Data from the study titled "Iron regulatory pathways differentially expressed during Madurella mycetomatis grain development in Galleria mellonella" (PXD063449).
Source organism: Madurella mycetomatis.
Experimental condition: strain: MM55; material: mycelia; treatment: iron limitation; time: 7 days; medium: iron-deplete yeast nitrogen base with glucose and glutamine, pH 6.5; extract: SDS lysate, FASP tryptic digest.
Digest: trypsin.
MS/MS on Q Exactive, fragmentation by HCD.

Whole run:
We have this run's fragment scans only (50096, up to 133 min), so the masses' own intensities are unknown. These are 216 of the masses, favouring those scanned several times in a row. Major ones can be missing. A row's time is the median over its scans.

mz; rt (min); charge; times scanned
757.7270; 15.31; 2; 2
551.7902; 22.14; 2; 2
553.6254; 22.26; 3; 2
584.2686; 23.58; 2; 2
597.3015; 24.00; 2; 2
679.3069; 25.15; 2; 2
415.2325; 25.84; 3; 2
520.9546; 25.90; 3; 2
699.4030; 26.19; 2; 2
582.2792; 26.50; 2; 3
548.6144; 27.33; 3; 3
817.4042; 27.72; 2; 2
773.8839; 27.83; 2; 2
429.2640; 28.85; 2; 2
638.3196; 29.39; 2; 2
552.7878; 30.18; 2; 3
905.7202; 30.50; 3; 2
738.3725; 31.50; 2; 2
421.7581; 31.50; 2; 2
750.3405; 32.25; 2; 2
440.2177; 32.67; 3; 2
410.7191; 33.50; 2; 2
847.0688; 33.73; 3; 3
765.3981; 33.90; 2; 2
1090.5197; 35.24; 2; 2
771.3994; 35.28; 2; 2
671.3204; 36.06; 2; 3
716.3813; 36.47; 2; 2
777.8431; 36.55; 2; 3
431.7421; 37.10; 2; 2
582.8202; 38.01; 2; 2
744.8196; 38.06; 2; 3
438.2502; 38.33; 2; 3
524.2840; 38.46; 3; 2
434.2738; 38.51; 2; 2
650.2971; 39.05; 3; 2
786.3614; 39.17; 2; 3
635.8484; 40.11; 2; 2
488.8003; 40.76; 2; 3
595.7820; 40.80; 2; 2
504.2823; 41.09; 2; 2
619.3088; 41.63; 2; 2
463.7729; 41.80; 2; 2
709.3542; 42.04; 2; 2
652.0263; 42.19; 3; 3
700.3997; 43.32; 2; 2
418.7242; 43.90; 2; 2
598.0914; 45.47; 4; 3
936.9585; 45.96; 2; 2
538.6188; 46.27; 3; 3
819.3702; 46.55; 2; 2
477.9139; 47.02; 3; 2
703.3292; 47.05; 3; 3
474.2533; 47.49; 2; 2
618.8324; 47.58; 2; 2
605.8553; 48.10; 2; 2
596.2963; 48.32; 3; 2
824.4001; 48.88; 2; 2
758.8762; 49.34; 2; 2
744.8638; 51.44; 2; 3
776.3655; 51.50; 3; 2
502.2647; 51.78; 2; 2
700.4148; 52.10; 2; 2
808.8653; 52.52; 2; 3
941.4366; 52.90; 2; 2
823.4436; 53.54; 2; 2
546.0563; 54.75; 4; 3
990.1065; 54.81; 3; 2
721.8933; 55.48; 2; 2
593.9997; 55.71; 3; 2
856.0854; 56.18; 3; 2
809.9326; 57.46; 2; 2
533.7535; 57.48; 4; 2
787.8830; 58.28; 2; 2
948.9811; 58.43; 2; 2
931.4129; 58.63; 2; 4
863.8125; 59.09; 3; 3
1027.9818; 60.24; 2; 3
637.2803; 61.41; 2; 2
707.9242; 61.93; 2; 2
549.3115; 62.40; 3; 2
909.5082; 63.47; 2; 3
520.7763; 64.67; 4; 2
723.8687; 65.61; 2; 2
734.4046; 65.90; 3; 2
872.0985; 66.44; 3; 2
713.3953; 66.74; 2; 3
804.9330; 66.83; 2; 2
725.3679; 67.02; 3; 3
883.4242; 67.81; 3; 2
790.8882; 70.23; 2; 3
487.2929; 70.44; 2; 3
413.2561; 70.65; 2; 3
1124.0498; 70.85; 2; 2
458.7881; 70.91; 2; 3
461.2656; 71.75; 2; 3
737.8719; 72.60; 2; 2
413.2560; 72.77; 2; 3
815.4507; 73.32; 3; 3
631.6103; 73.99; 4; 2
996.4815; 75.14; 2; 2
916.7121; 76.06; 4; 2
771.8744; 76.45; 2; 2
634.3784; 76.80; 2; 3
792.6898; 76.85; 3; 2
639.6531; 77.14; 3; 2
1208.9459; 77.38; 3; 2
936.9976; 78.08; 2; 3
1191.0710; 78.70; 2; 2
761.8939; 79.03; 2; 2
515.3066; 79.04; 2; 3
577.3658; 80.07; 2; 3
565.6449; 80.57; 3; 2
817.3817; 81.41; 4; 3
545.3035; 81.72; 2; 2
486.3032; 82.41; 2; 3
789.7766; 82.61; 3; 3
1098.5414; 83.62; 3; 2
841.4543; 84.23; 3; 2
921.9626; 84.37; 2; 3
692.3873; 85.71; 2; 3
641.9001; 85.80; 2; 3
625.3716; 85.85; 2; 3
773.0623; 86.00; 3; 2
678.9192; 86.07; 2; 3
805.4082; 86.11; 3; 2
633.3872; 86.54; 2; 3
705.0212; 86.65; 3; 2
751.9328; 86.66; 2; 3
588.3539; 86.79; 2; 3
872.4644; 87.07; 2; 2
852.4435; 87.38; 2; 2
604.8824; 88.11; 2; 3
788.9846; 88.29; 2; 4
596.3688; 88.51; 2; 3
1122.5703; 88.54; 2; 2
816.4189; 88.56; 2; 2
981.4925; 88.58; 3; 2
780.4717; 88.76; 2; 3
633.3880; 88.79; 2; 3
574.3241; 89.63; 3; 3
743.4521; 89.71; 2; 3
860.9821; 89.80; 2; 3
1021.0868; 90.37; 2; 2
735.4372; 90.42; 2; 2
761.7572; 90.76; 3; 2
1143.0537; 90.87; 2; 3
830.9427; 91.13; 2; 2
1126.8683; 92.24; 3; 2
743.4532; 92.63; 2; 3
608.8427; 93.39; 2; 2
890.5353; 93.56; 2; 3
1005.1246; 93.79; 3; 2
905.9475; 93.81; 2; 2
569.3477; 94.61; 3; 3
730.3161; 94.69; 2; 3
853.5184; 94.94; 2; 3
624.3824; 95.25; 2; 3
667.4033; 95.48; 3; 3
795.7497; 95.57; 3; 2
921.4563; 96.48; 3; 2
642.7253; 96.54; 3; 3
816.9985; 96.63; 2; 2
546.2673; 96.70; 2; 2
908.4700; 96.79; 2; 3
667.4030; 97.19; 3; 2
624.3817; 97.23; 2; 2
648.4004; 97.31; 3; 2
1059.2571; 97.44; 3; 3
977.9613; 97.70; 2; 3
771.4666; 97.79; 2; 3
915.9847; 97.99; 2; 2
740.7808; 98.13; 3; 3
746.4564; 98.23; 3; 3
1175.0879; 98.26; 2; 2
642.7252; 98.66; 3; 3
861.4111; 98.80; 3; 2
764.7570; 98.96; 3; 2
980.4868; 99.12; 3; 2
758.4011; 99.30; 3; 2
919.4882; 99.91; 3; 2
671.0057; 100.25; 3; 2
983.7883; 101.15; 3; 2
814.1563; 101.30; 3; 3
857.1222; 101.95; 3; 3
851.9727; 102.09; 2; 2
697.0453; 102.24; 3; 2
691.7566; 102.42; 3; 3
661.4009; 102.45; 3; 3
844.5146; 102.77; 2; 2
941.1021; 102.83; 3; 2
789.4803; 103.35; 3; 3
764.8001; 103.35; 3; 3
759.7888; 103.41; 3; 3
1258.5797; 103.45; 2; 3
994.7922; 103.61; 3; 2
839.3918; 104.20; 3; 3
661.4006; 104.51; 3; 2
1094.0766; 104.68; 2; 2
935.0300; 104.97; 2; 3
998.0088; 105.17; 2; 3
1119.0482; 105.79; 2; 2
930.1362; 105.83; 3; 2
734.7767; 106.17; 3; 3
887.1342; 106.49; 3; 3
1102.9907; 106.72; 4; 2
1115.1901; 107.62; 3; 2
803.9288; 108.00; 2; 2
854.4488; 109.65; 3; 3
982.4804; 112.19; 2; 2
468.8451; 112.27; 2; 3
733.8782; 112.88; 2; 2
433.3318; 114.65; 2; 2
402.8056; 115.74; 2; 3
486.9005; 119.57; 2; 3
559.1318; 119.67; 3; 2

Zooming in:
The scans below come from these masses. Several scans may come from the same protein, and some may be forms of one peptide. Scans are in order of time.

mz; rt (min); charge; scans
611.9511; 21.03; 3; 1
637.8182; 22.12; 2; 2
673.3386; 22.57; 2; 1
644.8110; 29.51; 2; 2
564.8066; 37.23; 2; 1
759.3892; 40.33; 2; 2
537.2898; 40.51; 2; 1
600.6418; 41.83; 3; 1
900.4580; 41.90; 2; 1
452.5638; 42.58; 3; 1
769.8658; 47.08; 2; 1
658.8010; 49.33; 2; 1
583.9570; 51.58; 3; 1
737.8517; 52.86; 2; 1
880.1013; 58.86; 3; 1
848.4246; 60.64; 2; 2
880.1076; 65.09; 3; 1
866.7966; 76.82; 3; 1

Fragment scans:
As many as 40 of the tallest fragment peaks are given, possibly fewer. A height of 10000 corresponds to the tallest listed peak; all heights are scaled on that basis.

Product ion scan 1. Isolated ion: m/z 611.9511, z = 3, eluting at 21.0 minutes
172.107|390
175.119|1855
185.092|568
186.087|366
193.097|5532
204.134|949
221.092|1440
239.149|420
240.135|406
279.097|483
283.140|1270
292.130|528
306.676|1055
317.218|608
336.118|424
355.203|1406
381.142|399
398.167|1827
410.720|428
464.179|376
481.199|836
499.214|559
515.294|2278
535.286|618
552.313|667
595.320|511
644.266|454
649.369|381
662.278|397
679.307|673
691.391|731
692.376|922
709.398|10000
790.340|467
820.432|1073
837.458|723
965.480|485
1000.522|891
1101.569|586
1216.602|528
Candidates:
1) GYDPGQDTYQPPPKDR: 99%
Annotated peaks: 175.119 y_1, 186.087 internal GQ, 193.097 a_2, 221.092 b_2, 279.097 internal YD, 283.140 internal PGQ, 292.130 internal YQ, 306.676 y_5^2, 336.118 b_3, 355.203 y_6^2, 398.167 internal DPGQ, 410.720 y_7-NH3^2, 499.214 internal PGQDT, 515.294 y_4, 535.286 internal PPPKD, 595.320 y_5-NH3, 662.278 internal PGQDTY, 691.391 y_6-H2O, 692.376 y_6-NH3, 709.398 y_6, 820.432 y_7-NH3, 837.458 y_7, 1000.522 y_8, 1101.569 y_9, 1216.602 y_10

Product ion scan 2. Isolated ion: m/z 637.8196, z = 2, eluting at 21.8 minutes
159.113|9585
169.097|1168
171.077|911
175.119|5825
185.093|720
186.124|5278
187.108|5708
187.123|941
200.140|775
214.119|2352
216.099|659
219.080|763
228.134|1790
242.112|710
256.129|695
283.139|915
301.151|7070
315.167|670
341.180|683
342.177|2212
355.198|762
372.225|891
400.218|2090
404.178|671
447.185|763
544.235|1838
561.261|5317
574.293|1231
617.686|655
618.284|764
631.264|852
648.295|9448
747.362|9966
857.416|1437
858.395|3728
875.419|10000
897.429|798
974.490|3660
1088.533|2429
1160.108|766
Candidates:
1) SVNVQVSPSSDR: 99%
Annotated peaks: 159.113 a_2, 169.097 b_2-H2O, 175.119 y_1, 185.093 internal SP, 186.124 internal VN-CO, 187.108 b_2, 200.140 internal VQ-CO, 214.119 internal VN, 228.134 internal VQ, 283.139 b_3-H2O, 301.151 b_3, 315.167 internal QVS, 342.177 internal NVQ, 372.225 a_4, 400.218 b_4, 447.185 y_4-NH3, 544.235 y_5-NH3, 561.261 y_5, 631.264 y_6-NH3, 648.295 y_6, 747.362 y_7, 857.416 y_8-H2O, 858.395 y_8-NH3, 875.419 y_8, 974.490 y_9, 1088.533 y_10

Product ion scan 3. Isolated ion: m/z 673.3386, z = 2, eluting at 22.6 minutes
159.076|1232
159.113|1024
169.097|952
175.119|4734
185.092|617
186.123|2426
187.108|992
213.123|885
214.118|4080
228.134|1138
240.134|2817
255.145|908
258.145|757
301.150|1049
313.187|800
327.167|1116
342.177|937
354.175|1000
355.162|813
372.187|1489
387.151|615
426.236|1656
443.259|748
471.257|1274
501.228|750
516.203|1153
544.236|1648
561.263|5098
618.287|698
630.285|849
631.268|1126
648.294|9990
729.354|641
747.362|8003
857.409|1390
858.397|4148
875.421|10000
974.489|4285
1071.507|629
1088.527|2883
Relative to scan 2, this peptide measures about 71.04 Da heavier. Recurring here: that scan's y_1, y_5, y_6, y_7, y_8, y_9 and y_10. Moved by the same mass: that scan's b_2 to 258.145 (b_3 here), b_3 to 372.187 (b_4 here), b_4 to 471.257 (b_5 here).
Candidates:
1) ASVNVQVSPSSDR: 99%
Annotated peaks: 159.076 b_2, 159.113 internal SV-CO, 169.097 internal SV-H2O, 175.119 y_1, 185.092 internal SP, 186.123 internal VN-CO, 187.108 internal SV, 214.118 internal VN, 228.134 internal VQ, 240.134 b_3-H2O, 258.145 b_3, 301.150 internal SVN, 313.187 internal VNV, 342.177 internal NVQ, 354.175 b_4-H2O, 355.162 b_4-NH3, 372.187 b_4, 387.151 internal PSSD, 443.259 a_5, 471.257 b_5, 544.236 y_5-NH3, 561.263 y_5, 630.285 y_6-H2O, 631.268 y_6-NH3, 648.294 y_6, 729.354 y_7-H2O, 747.362 y_7, 857.409 y_8-H2O, 858.397 y_8-NH3, 875.421 y_8, 974.489 y_9, 1071.507 y_10-NH3, 1088.527 y_10

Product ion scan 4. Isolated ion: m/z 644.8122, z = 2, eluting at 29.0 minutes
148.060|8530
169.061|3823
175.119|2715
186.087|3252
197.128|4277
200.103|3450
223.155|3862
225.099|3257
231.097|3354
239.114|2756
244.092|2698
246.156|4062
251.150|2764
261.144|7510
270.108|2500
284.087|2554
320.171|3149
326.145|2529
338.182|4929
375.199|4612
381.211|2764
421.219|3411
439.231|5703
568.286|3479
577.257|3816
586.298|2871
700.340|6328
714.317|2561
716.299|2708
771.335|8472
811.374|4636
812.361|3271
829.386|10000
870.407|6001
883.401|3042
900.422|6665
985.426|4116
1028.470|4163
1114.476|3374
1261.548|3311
Candidates:
1) LSHTFNEAQIE: 99%
Annotated peaks: 148.060 y_1, 200.103 internal AQ, 225.099 internal SH, 239.114 internal HT, 244.092 internal NE, 261.144 y_2, 320.171 b_3-H2O, 326.145 internal SHT, 338.182 b_3, 421.219 b_4-H2O, 439.231 b_4, 568.286 b_5-H2O, 586.298 b_5, 700.340 b_6, 811.374 b_7-H2O, 812.361 b_7-NH3, 829.386 b_7, 883.401 b_8-NH3, 900.422 b_8, 1028.470 b_9

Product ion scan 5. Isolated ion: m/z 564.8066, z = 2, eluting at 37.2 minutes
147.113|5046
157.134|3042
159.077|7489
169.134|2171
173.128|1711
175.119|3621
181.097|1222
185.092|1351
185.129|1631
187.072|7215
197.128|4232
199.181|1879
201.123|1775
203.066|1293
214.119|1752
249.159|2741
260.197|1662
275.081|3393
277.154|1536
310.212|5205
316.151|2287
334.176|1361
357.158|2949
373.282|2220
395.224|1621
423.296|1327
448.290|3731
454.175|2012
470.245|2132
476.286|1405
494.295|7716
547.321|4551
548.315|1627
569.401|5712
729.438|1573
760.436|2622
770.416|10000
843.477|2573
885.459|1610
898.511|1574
Candidates:
1) DAVNC[Carbamidomethyl]PVLIK: 95%
Annotated peaks: 147.113 y_1, 159.077 a_2, 187.072 b_2, 260.197 y_2, 310.212 internal PVL, 357.158 internal C[Carbamidomethyl]PV, 373.282 y_3, 423.296 internal PVLI, 470.245 internal C[Carbamidomethyl]PVL, 569.401 y_5, 729.438 y_6, 843.477 y_7

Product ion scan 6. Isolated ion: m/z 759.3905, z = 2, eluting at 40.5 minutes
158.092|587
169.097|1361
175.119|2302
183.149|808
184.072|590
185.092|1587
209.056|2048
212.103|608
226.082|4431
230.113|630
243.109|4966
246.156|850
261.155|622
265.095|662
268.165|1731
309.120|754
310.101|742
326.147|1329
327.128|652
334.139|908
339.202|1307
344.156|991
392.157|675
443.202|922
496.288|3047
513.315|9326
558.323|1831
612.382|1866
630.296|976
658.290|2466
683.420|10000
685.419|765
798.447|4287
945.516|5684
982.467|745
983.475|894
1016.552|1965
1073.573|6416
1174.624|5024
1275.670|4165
Candidates:
1) NQTTGAFDAVPAVAR: 99%
Annotated peaks: 158.092 y_1-NH3, 169.097 internal PA, 175.119 y_1, 212.103 internal QT-H2O, 226.082 b_2-NH3, 230.113 internal QT, 243.109 b_2, 246.156 y_2, 268.165 internal AVP, 326.147 b_3-H2O, 327.128 b_3-NH3, 334.139 internal AFD, 339.202 internal AVPA, 344.156 b_3, 496.288 y_5-NH3, 513.315 y_5, 612.382 y_6, 683.420 y_7, 798.447 y_8, 945.516 y_9, 1016.552 y_10, 1073.573 y_11, 1174.624 y_12, 1275.670 y_13

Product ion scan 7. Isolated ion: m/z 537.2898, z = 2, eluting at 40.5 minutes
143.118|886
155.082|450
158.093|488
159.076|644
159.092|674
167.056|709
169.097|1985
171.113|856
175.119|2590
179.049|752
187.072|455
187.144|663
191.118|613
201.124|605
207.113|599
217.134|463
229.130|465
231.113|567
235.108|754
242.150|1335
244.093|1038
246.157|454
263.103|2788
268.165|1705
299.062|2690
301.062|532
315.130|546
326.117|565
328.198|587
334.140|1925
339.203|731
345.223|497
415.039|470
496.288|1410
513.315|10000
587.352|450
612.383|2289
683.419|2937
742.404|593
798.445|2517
Against scan 6, this peptide measures about 444.20 Da lighter. The peaks in common include scan 6's y_1, y_2, y_5, y_6, y_7 and y_8.
Candidates:
1) GAFDAVPAVAR: 99%
Annotated peaks: 143.118 internal AV-CO, 158.093 y_1-NH3, 159.076 internal DA-CO, 169.097 internal PA, 171.113 internal AV, 175.119 y_1, 187.072 internal DA, 229.130 y_2-NH3, 235.108 internal FD-CO, 242.150 internal AVA, 246.157 y_2, 263.103 internal FD, 268.165 internal AVP, 328.198 y_3-NH3, 334.140 internal AFD, 339.203 internal AVPA, 345.223 y_3, 496.288 y_5-NH3, 513.315 y_5, 612.383 y_6, 683.419 y_7, 798.445 y_8

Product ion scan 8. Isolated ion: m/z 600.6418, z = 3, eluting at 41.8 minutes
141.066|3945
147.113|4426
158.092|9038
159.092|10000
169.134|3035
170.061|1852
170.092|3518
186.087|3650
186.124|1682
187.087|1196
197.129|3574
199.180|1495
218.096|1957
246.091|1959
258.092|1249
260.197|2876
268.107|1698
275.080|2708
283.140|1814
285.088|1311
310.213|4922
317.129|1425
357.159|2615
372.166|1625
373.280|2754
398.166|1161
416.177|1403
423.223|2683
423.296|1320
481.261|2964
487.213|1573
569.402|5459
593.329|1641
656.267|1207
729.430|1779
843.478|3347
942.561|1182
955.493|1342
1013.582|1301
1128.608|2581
Against scan 5, this peptide measures about 671.30 Da heavier. The peaks in common include scan 5's y_1, y_2, y_3, y_5, y_6 and y_7.
Candidates:
1) NAWDGKDAVNC[Carbamidomethyl]PVLIK: 99%
Annotated peaks: 147.113 y_1, 158.092 a_2, 159.092 W immonium, 169.134 internal PV-CO, 186.087 b_2, 186.124 internal GK, 197.129 internal PV, 258.092 internal C[Carbamidomethyl]P, 260.197 y_2, 275.080 internal NC[Carbamidomethyl], 310.213 internal PVL, 357.159 internal C[Carbamidomethyl]PV, 372.166 b_3, 373.280 y_3, 416.177 internal DGKD, 423.296 internal PVLI, 569.402 y_5, 729.430 y_6, 843.478 y_7, 1013.582 y_9, 1128.608 y_10

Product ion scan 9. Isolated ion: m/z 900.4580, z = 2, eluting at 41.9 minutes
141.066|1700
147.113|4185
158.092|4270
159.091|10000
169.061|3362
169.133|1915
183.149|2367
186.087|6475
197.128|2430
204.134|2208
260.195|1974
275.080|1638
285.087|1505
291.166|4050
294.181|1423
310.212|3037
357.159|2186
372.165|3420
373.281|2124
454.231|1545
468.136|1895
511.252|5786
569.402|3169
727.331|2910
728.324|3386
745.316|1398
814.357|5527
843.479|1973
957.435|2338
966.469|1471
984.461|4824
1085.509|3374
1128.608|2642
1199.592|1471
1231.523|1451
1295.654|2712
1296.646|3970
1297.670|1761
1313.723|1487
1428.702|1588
Same neutral mass as scan 8, in a different charge state and at about the same time. The peaks in common include scan 8's b_2, b_3, y_1, y_2, y_3, y_5, y_7 and y_10.
Candidates:
1) NAWDGKDAVNC[Carbamidomethyl]PVLIK: 99%
Annotated peaks: 147.113 y_1, 158.092 a_2, 159.091 W immonium, 169.061 b_2-NH3, 169.133 internal PV-CO, 186.087 b_2, 197.128 internal PV, 260.195 y_2, 275.080 internal NC[Carbamidomethyl], 310.212 internal PVL, 357.159 internal C[Carbamidomethyl]PV, 372.165 b_3, 373.281 y_3, 569.402 y_5, 843.479 y_7, 957.435 b_9, 1128.608 y_10, 1231.523 b_11, 1313.723 y_12

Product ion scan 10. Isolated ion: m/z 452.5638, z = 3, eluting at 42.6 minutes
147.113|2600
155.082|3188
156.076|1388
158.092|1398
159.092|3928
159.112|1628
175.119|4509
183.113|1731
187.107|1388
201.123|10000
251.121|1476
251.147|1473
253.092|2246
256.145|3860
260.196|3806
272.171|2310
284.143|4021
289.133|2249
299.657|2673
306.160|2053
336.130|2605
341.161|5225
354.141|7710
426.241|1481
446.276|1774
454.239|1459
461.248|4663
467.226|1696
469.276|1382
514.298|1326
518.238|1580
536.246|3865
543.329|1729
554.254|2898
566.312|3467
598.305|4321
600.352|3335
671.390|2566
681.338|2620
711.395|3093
Candidates:
1) TDHISMAGPWLK: 99%
Annotated peaks: 147.113 y_1, 159.092 W immonium, 260.196 y_2, 272.171 y_4^2, 336.130 b_3-H2O, 341.161 internal GPW, 354.141 b_3, 446.276 y_3, 467.226 b_4, 536.246 b_5-H2O, 543.329 y_4, 554.254 b_5, 600.352 y_5, 671.390 y_6

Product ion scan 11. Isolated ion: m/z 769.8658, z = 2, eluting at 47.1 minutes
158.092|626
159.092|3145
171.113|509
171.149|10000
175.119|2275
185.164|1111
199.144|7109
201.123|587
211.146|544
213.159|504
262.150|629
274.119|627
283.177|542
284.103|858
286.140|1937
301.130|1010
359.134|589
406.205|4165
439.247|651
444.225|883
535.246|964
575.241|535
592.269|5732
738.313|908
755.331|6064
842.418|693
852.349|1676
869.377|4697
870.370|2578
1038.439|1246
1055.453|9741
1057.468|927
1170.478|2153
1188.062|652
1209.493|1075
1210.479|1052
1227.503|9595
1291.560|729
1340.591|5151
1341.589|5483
Candidates:
1) VVIGDWNYGEGSSR: 99%
Annotated peaks: 158.092 y_1-NH3, 159.092 W immonium, 171.113 internal IG, 171.149 a_2, 175.119 y_1, 185.164 internal VI-CO, 199.144 b_2, 213.159 internal VI, 262.150 y_2, 286.140 internal IGD, 301.130 internal WN, 359.134 internal GDW, 406.205 y_4, 535.246 y_5, 575.241 y_6-NH3, 592.269 y_6, 755.331 y_7, 852.349 y_8-NH3, 869.377 y_8, 1055.453 y_9, 1170.478 y_10, 1209.493 y_11-H2O, 1210.479 y_11-NH3, 1227.503 y_11, 1340.591 y_12, 1341.589 y_12 iso1

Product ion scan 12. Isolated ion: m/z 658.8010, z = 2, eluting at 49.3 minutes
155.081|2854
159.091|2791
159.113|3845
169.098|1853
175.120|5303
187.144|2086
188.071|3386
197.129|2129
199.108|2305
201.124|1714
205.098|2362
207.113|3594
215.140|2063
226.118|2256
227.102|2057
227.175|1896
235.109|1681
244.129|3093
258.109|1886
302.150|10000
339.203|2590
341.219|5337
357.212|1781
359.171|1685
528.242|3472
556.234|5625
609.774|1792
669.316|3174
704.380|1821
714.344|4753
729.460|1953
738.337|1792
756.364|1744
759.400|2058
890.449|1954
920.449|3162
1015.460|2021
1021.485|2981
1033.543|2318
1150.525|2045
Candidates:
1) TTTDHISMAGPW: 99%
Annotated peaks: 159.091 W immonium, 205.098 y_1, 226.118 internal AGP, 302.150 y_2, 359.171 y_3, 528.242 a_5, 556.234 b_5, 669.316 b_6, 738.337 b_7-H2O, 756.364 b_7, 1015.460 b_10

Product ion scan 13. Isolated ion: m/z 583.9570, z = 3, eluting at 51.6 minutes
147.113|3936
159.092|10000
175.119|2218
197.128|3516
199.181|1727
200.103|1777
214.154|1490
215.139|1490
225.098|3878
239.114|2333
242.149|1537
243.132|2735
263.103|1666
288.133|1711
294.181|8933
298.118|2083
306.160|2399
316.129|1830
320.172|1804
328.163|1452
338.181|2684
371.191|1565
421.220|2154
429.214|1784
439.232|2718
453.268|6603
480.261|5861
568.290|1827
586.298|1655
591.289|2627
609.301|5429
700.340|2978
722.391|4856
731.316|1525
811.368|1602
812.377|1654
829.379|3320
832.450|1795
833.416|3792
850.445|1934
Against scan 4, this peptide measures about 461.24 Da heavier. Recurring here: scan 4's b_3, b_4, b_5, b_6 and b_7. Moved by the same mass: scan 4's y_1 to 609.301 (y_4 here), y_2 to 722.391 (y_5 here).
Candidates:
1) LSHTFNEAQIEWFK: 99%
Annotated peaks: 147.113 y_1, 159.092 W immonium, 200.103 internal AQ, 214.154 internal QI-CO, 215.139 internal IE-CO, 225.098 internal SH, 239.114 internal HT, 242.149 internal QI, 243.132 internal IE, 288.133 internal EW-CO, 294.181 y_2, 298.118 internal EW-H2O, 316.129 internal EW, 320.172 b_3-H2O, 338.181 b_3, 371.191 internal QIE, 421.220 b_4-H2O, 429.214 internal IEW, 439.232 b_4, 480.261 y_3, 568.290 b_5-H2O, 586.298 b_5, 591.289 y_4-H2O, 609.301 y_4, 700.340 b_6, 722.391 y_5, 811.368 b_7-H2O, 812.377 b_7-H2O iso1, 829.379 b_7, 833.416 y_6-NH3, 850.445 y_6

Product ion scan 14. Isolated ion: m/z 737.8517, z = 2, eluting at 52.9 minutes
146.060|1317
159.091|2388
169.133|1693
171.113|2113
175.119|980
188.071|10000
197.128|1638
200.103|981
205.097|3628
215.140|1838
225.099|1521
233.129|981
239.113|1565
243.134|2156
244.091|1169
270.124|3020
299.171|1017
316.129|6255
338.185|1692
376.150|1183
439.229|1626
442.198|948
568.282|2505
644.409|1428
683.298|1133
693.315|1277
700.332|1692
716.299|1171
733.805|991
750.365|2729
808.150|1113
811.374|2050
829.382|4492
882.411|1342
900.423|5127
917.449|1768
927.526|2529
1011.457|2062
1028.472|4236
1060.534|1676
Against scan 4, the neutral mass is about 186.08 Da heavier. The peaks in common include scan 4's b_3, b_4, b_6, b_7, b_8 and b_9.
Candidates:
1) LSHTFNEAQIEW: 99%
Annotated peaks: 159.091 W immonium, 200.103 internal AQ, 205.097 y_1, 215.140 internal IE-CO, 225.099 internal SH, 239.113 internal HT, 243.134 internal IE, 244.091 internal NE, 316.129 y_2-H2O, 338.185 b_3, 439.229 b_4, 442.198 b_8-NH3^2, 568.282 b_5-H2O, 700.332 b_6, 811.374 b_7-H2O, 829.382 b_7, 882.411 b_8-H2O, 900.423 b_8, 1011.457 b_9-NH3, 1028.472 b_9

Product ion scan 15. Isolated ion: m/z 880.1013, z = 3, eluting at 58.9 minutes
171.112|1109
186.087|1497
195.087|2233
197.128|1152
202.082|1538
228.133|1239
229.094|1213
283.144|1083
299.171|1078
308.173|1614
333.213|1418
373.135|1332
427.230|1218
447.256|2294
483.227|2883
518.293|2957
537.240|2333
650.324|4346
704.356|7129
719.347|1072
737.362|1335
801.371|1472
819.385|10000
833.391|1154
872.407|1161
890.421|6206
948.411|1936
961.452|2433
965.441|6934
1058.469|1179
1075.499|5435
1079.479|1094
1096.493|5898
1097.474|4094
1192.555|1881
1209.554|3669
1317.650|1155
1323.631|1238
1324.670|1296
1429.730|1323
Candidates:
1) GHLDNISNNMLIGAINAAN[Deamidated]GEANSVK: 99%
Annotated peaks: 171.112 internal IG, 186.087 internal NA, 195.087 b_2, 202.082 internal SN, 228.133 internal NI, 229.094 internal NN, 299.171 internal AIN, 308.173 b_3, 333.213 y_3, 373.135 internal AN[Deamidated]GE, 447.256 y_4, 483.227 b_9^2, 518.293 y_5, 537.240 b_5, 650.324 b_6, 704.356 y_7, 719.347 b_7-H2O, 737.362 b_7, 801.371 y_8-H2O, 819.385 y_8, 833.391 b_8-H2O, 872.407 y_9-H2O, 890.421 y_9, 948.411 b_9-NH3, 961.452 y_10, 965.441 b_9, 1058.469 y_11-NH3, 1075.499 y_11, 1096.493 b_10, 1209.554 b_11, 1429.730 y_15

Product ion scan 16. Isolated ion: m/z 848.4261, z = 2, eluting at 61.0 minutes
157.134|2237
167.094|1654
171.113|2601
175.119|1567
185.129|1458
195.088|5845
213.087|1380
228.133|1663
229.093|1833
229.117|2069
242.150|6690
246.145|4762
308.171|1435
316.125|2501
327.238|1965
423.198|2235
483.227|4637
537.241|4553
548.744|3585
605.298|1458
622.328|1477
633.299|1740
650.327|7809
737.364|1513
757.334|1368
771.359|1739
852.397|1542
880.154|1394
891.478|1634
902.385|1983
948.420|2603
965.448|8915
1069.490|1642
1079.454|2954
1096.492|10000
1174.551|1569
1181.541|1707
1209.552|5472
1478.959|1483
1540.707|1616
Relative to scan 15, this peptide measures about 942.44 Da lighter. Shared peaks include scan 15's b_3, b_5, b_6, b_7, b_9, b_9^2, b_10 and b_11.
Candidates:
1) GHLDNISNNMLIGAIN: 99%
Annotated peaks: 157.134 internal AI-CO, 167.094 a_2, 171.113 internal IG, 185.129 internal AI, 195.088 b_2, 228.133 y_2-H2O, 229.093 internal NN, 229.117 y_2-NH3, 242.150 internal IGA, 246.145 y_2, 308.171 b_3, 316.125 internal SNN, 423.198 b_4, 483.227 b_9^2, 537.241 b_5, 548.744 b_10^2, 605.298 b_11^2, 622.328 a_6, 633.299 b_6-NH3, 650.327 b_6, 737.364 b_7, 948.420 b_9-NH3, 965.448 b_9, 1079.454 b_10-NH3, 1096.492 b_10, 1209.552 b_11

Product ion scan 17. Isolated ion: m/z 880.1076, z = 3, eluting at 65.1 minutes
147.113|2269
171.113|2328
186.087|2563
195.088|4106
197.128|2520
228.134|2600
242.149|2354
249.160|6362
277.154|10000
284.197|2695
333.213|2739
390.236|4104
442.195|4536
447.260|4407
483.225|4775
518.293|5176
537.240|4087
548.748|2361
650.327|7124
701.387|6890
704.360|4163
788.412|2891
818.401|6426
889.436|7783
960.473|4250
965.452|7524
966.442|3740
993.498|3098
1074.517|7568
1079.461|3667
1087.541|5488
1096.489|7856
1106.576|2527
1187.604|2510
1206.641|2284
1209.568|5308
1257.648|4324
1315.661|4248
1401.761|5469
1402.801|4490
Candidates:
1) GHLDNISNNMLIGAINAANGEANSVK selected as M+1: 99%
Annotated peaks: 147.113 y_1, 171.113 internal IG, 186.087 internal NA, 195.088 b_2, 228.134 internal NI, 242.149 internal IGA, 284.197 internal LIG, 333.213 y_3, 447.260 y_4, 483.225 b_9^2, 518.293 y_5, 537.240 b_5, 548.748 b_10^2, 650.327 b_6, 704.360 y_7, 818.401 y_8, 889.436 y_9, 960.473 y_10, 965.452 b_9, 1074.517 y_11, 1079.461 b_10-NH3, 1096.489 b_10, 1187.604 y_12, 1209.568 b_11, 1315.661 y_14

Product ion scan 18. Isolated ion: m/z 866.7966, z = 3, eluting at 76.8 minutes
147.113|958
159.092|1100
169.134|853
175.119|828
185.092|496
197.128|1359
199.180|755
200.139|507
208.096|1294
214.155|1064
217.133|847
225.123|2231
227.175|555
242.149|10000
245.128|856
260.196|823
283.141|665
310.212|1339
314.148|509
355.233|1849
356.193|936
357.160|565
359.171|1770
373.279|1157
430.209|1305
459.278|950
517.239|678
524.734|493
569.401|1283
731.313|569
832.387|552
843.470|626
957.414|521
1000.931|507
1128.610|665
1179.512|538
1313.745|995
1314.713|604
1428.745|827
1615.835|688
Against scan 8, the neutral mass is about 798.46 Da heavier. The peaks in common include scan 8's y_1, y_2, y_3, y_5, y_7 and y_10.
Candidates:
1) LQILSPFNAWDGKDAVNC[Carbamidomethyl]PVLIK: 90%
Annotated peaks: 147.113 y_1, 159.092 W immonium, 169.134 internal PV-CO, 185.092 internal SP, 197.128 internal PV, 199.180 internal IL-CO, 214.155 a_2, 217.133 internal PF-CO, 225.123 b_2-NH3, 227.175 internal IL, 242.149 b_2, 245.128 internal PF, 260.196 y_2, 310.212 internal PVL, 355.233 b_3, 357.160 internal C[Carbamidomethyl]PV, 359.171 internal PFN, 373.279 y_3, 430.209 internal PFNA, 569.401 y_5, 731.313 internal PFNAWD, 843.470 y_7, 1128.610 y_10, 1428.745 y_13

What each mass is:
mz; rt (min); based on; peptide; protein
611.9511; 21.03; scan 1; GYDPGQDTYQPPPKDR; Aconitate hydratase, mitochondrial (A0A175W3J0)
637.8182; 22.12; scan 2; SVNVQVSPSSDR; Aconitate hydratase, mitochondrial (A0A175W3J0)
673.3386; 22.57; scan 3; ASVNVQVSPSSDR; Aconitate hydratase, mitochondrial (A0A175W3J0)
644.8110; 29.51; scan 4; LSHTFNEAQIE; Aconitate hydratase, mitochondrial (A0A175W3J0)
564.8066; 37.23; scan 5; DAVNC[Carbamidomethyl]PVLIK; Aconitate hydratase, mitochondrial (A0A175W3J0)
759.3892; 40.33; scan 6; NQTTGAFDAVPAVAR; Aconitate hydratase, mitochondrial (A0A175W3J0)
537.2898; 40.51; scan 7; GAFDAVPAVAR; Aconitate hydratase, mitochondrial (A0A175W3J0)
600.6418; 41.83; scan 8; NAWDGKDAVNC[Carbamidomethyl]PVLIK; Aconitate hydratase, mitochondrial (A0A175W3J0)
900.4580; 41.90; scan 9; NAWDGKDAVNC[Carbamidomethyl]PVLIK; Aconitate hydratase, mitochondrial (A0A175W3J0)
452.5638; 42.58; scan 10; TDHISMAGPWLK; Aconitate hydratase, mitochondrial (A0A175W3J0)
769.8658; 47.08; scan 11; VVIGDWNYGEGSSR; Aconitate hydratase, mitochondrial (A0A175W3J0)
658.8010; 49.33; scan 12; TTTDHISMAGPW; Aconitate hydratase, mitochondrial (A0A175W3J0)
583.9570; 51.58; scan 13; LSHTFNEAQIEWFK; Aconitate hydratase, mitochondrial (A0A175W3J0)
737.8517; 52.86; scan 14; LSHTFNEAQIEW; Aconitate hydratase, mitochondrial (A0A175W3J0)
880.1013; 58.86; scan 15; GHLDNISNNMLIGAINAAN[Deamidated]GEANSVK; Aconitate hydratase, mitochondrial (A0A175W3J0)
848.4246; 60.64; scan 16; GHLDNISNNMLIGAIN; Aconitate hydratase, mitochondrial (A0A175W3J0)
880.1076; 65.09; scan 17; GHLDNISNNMLIGAINAANGEANSVK selected as M+1; Aconitate hydratase, mitochondrial (A0A175W3J0)
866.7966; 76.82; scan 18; LQILSPFNAWDGKDAVNC[Carbamidomethyl]PVLIK; Aconitate hydratase, mitochondrial (A0A175W3J0)

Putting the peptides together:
- Scans 1, 2, 3, 4, 5, 6, 7, 8, 9, 10, 11, 12, 13, 14, 15, 16, 17 and 18: 16 peptides of Aconitate hydratase, mitochondrial (MMYC01_203991, A0A175W3J0). These scans cover residues 542-593, 598-611, 614-654, 664-677 and 759-772 of its 786 residues.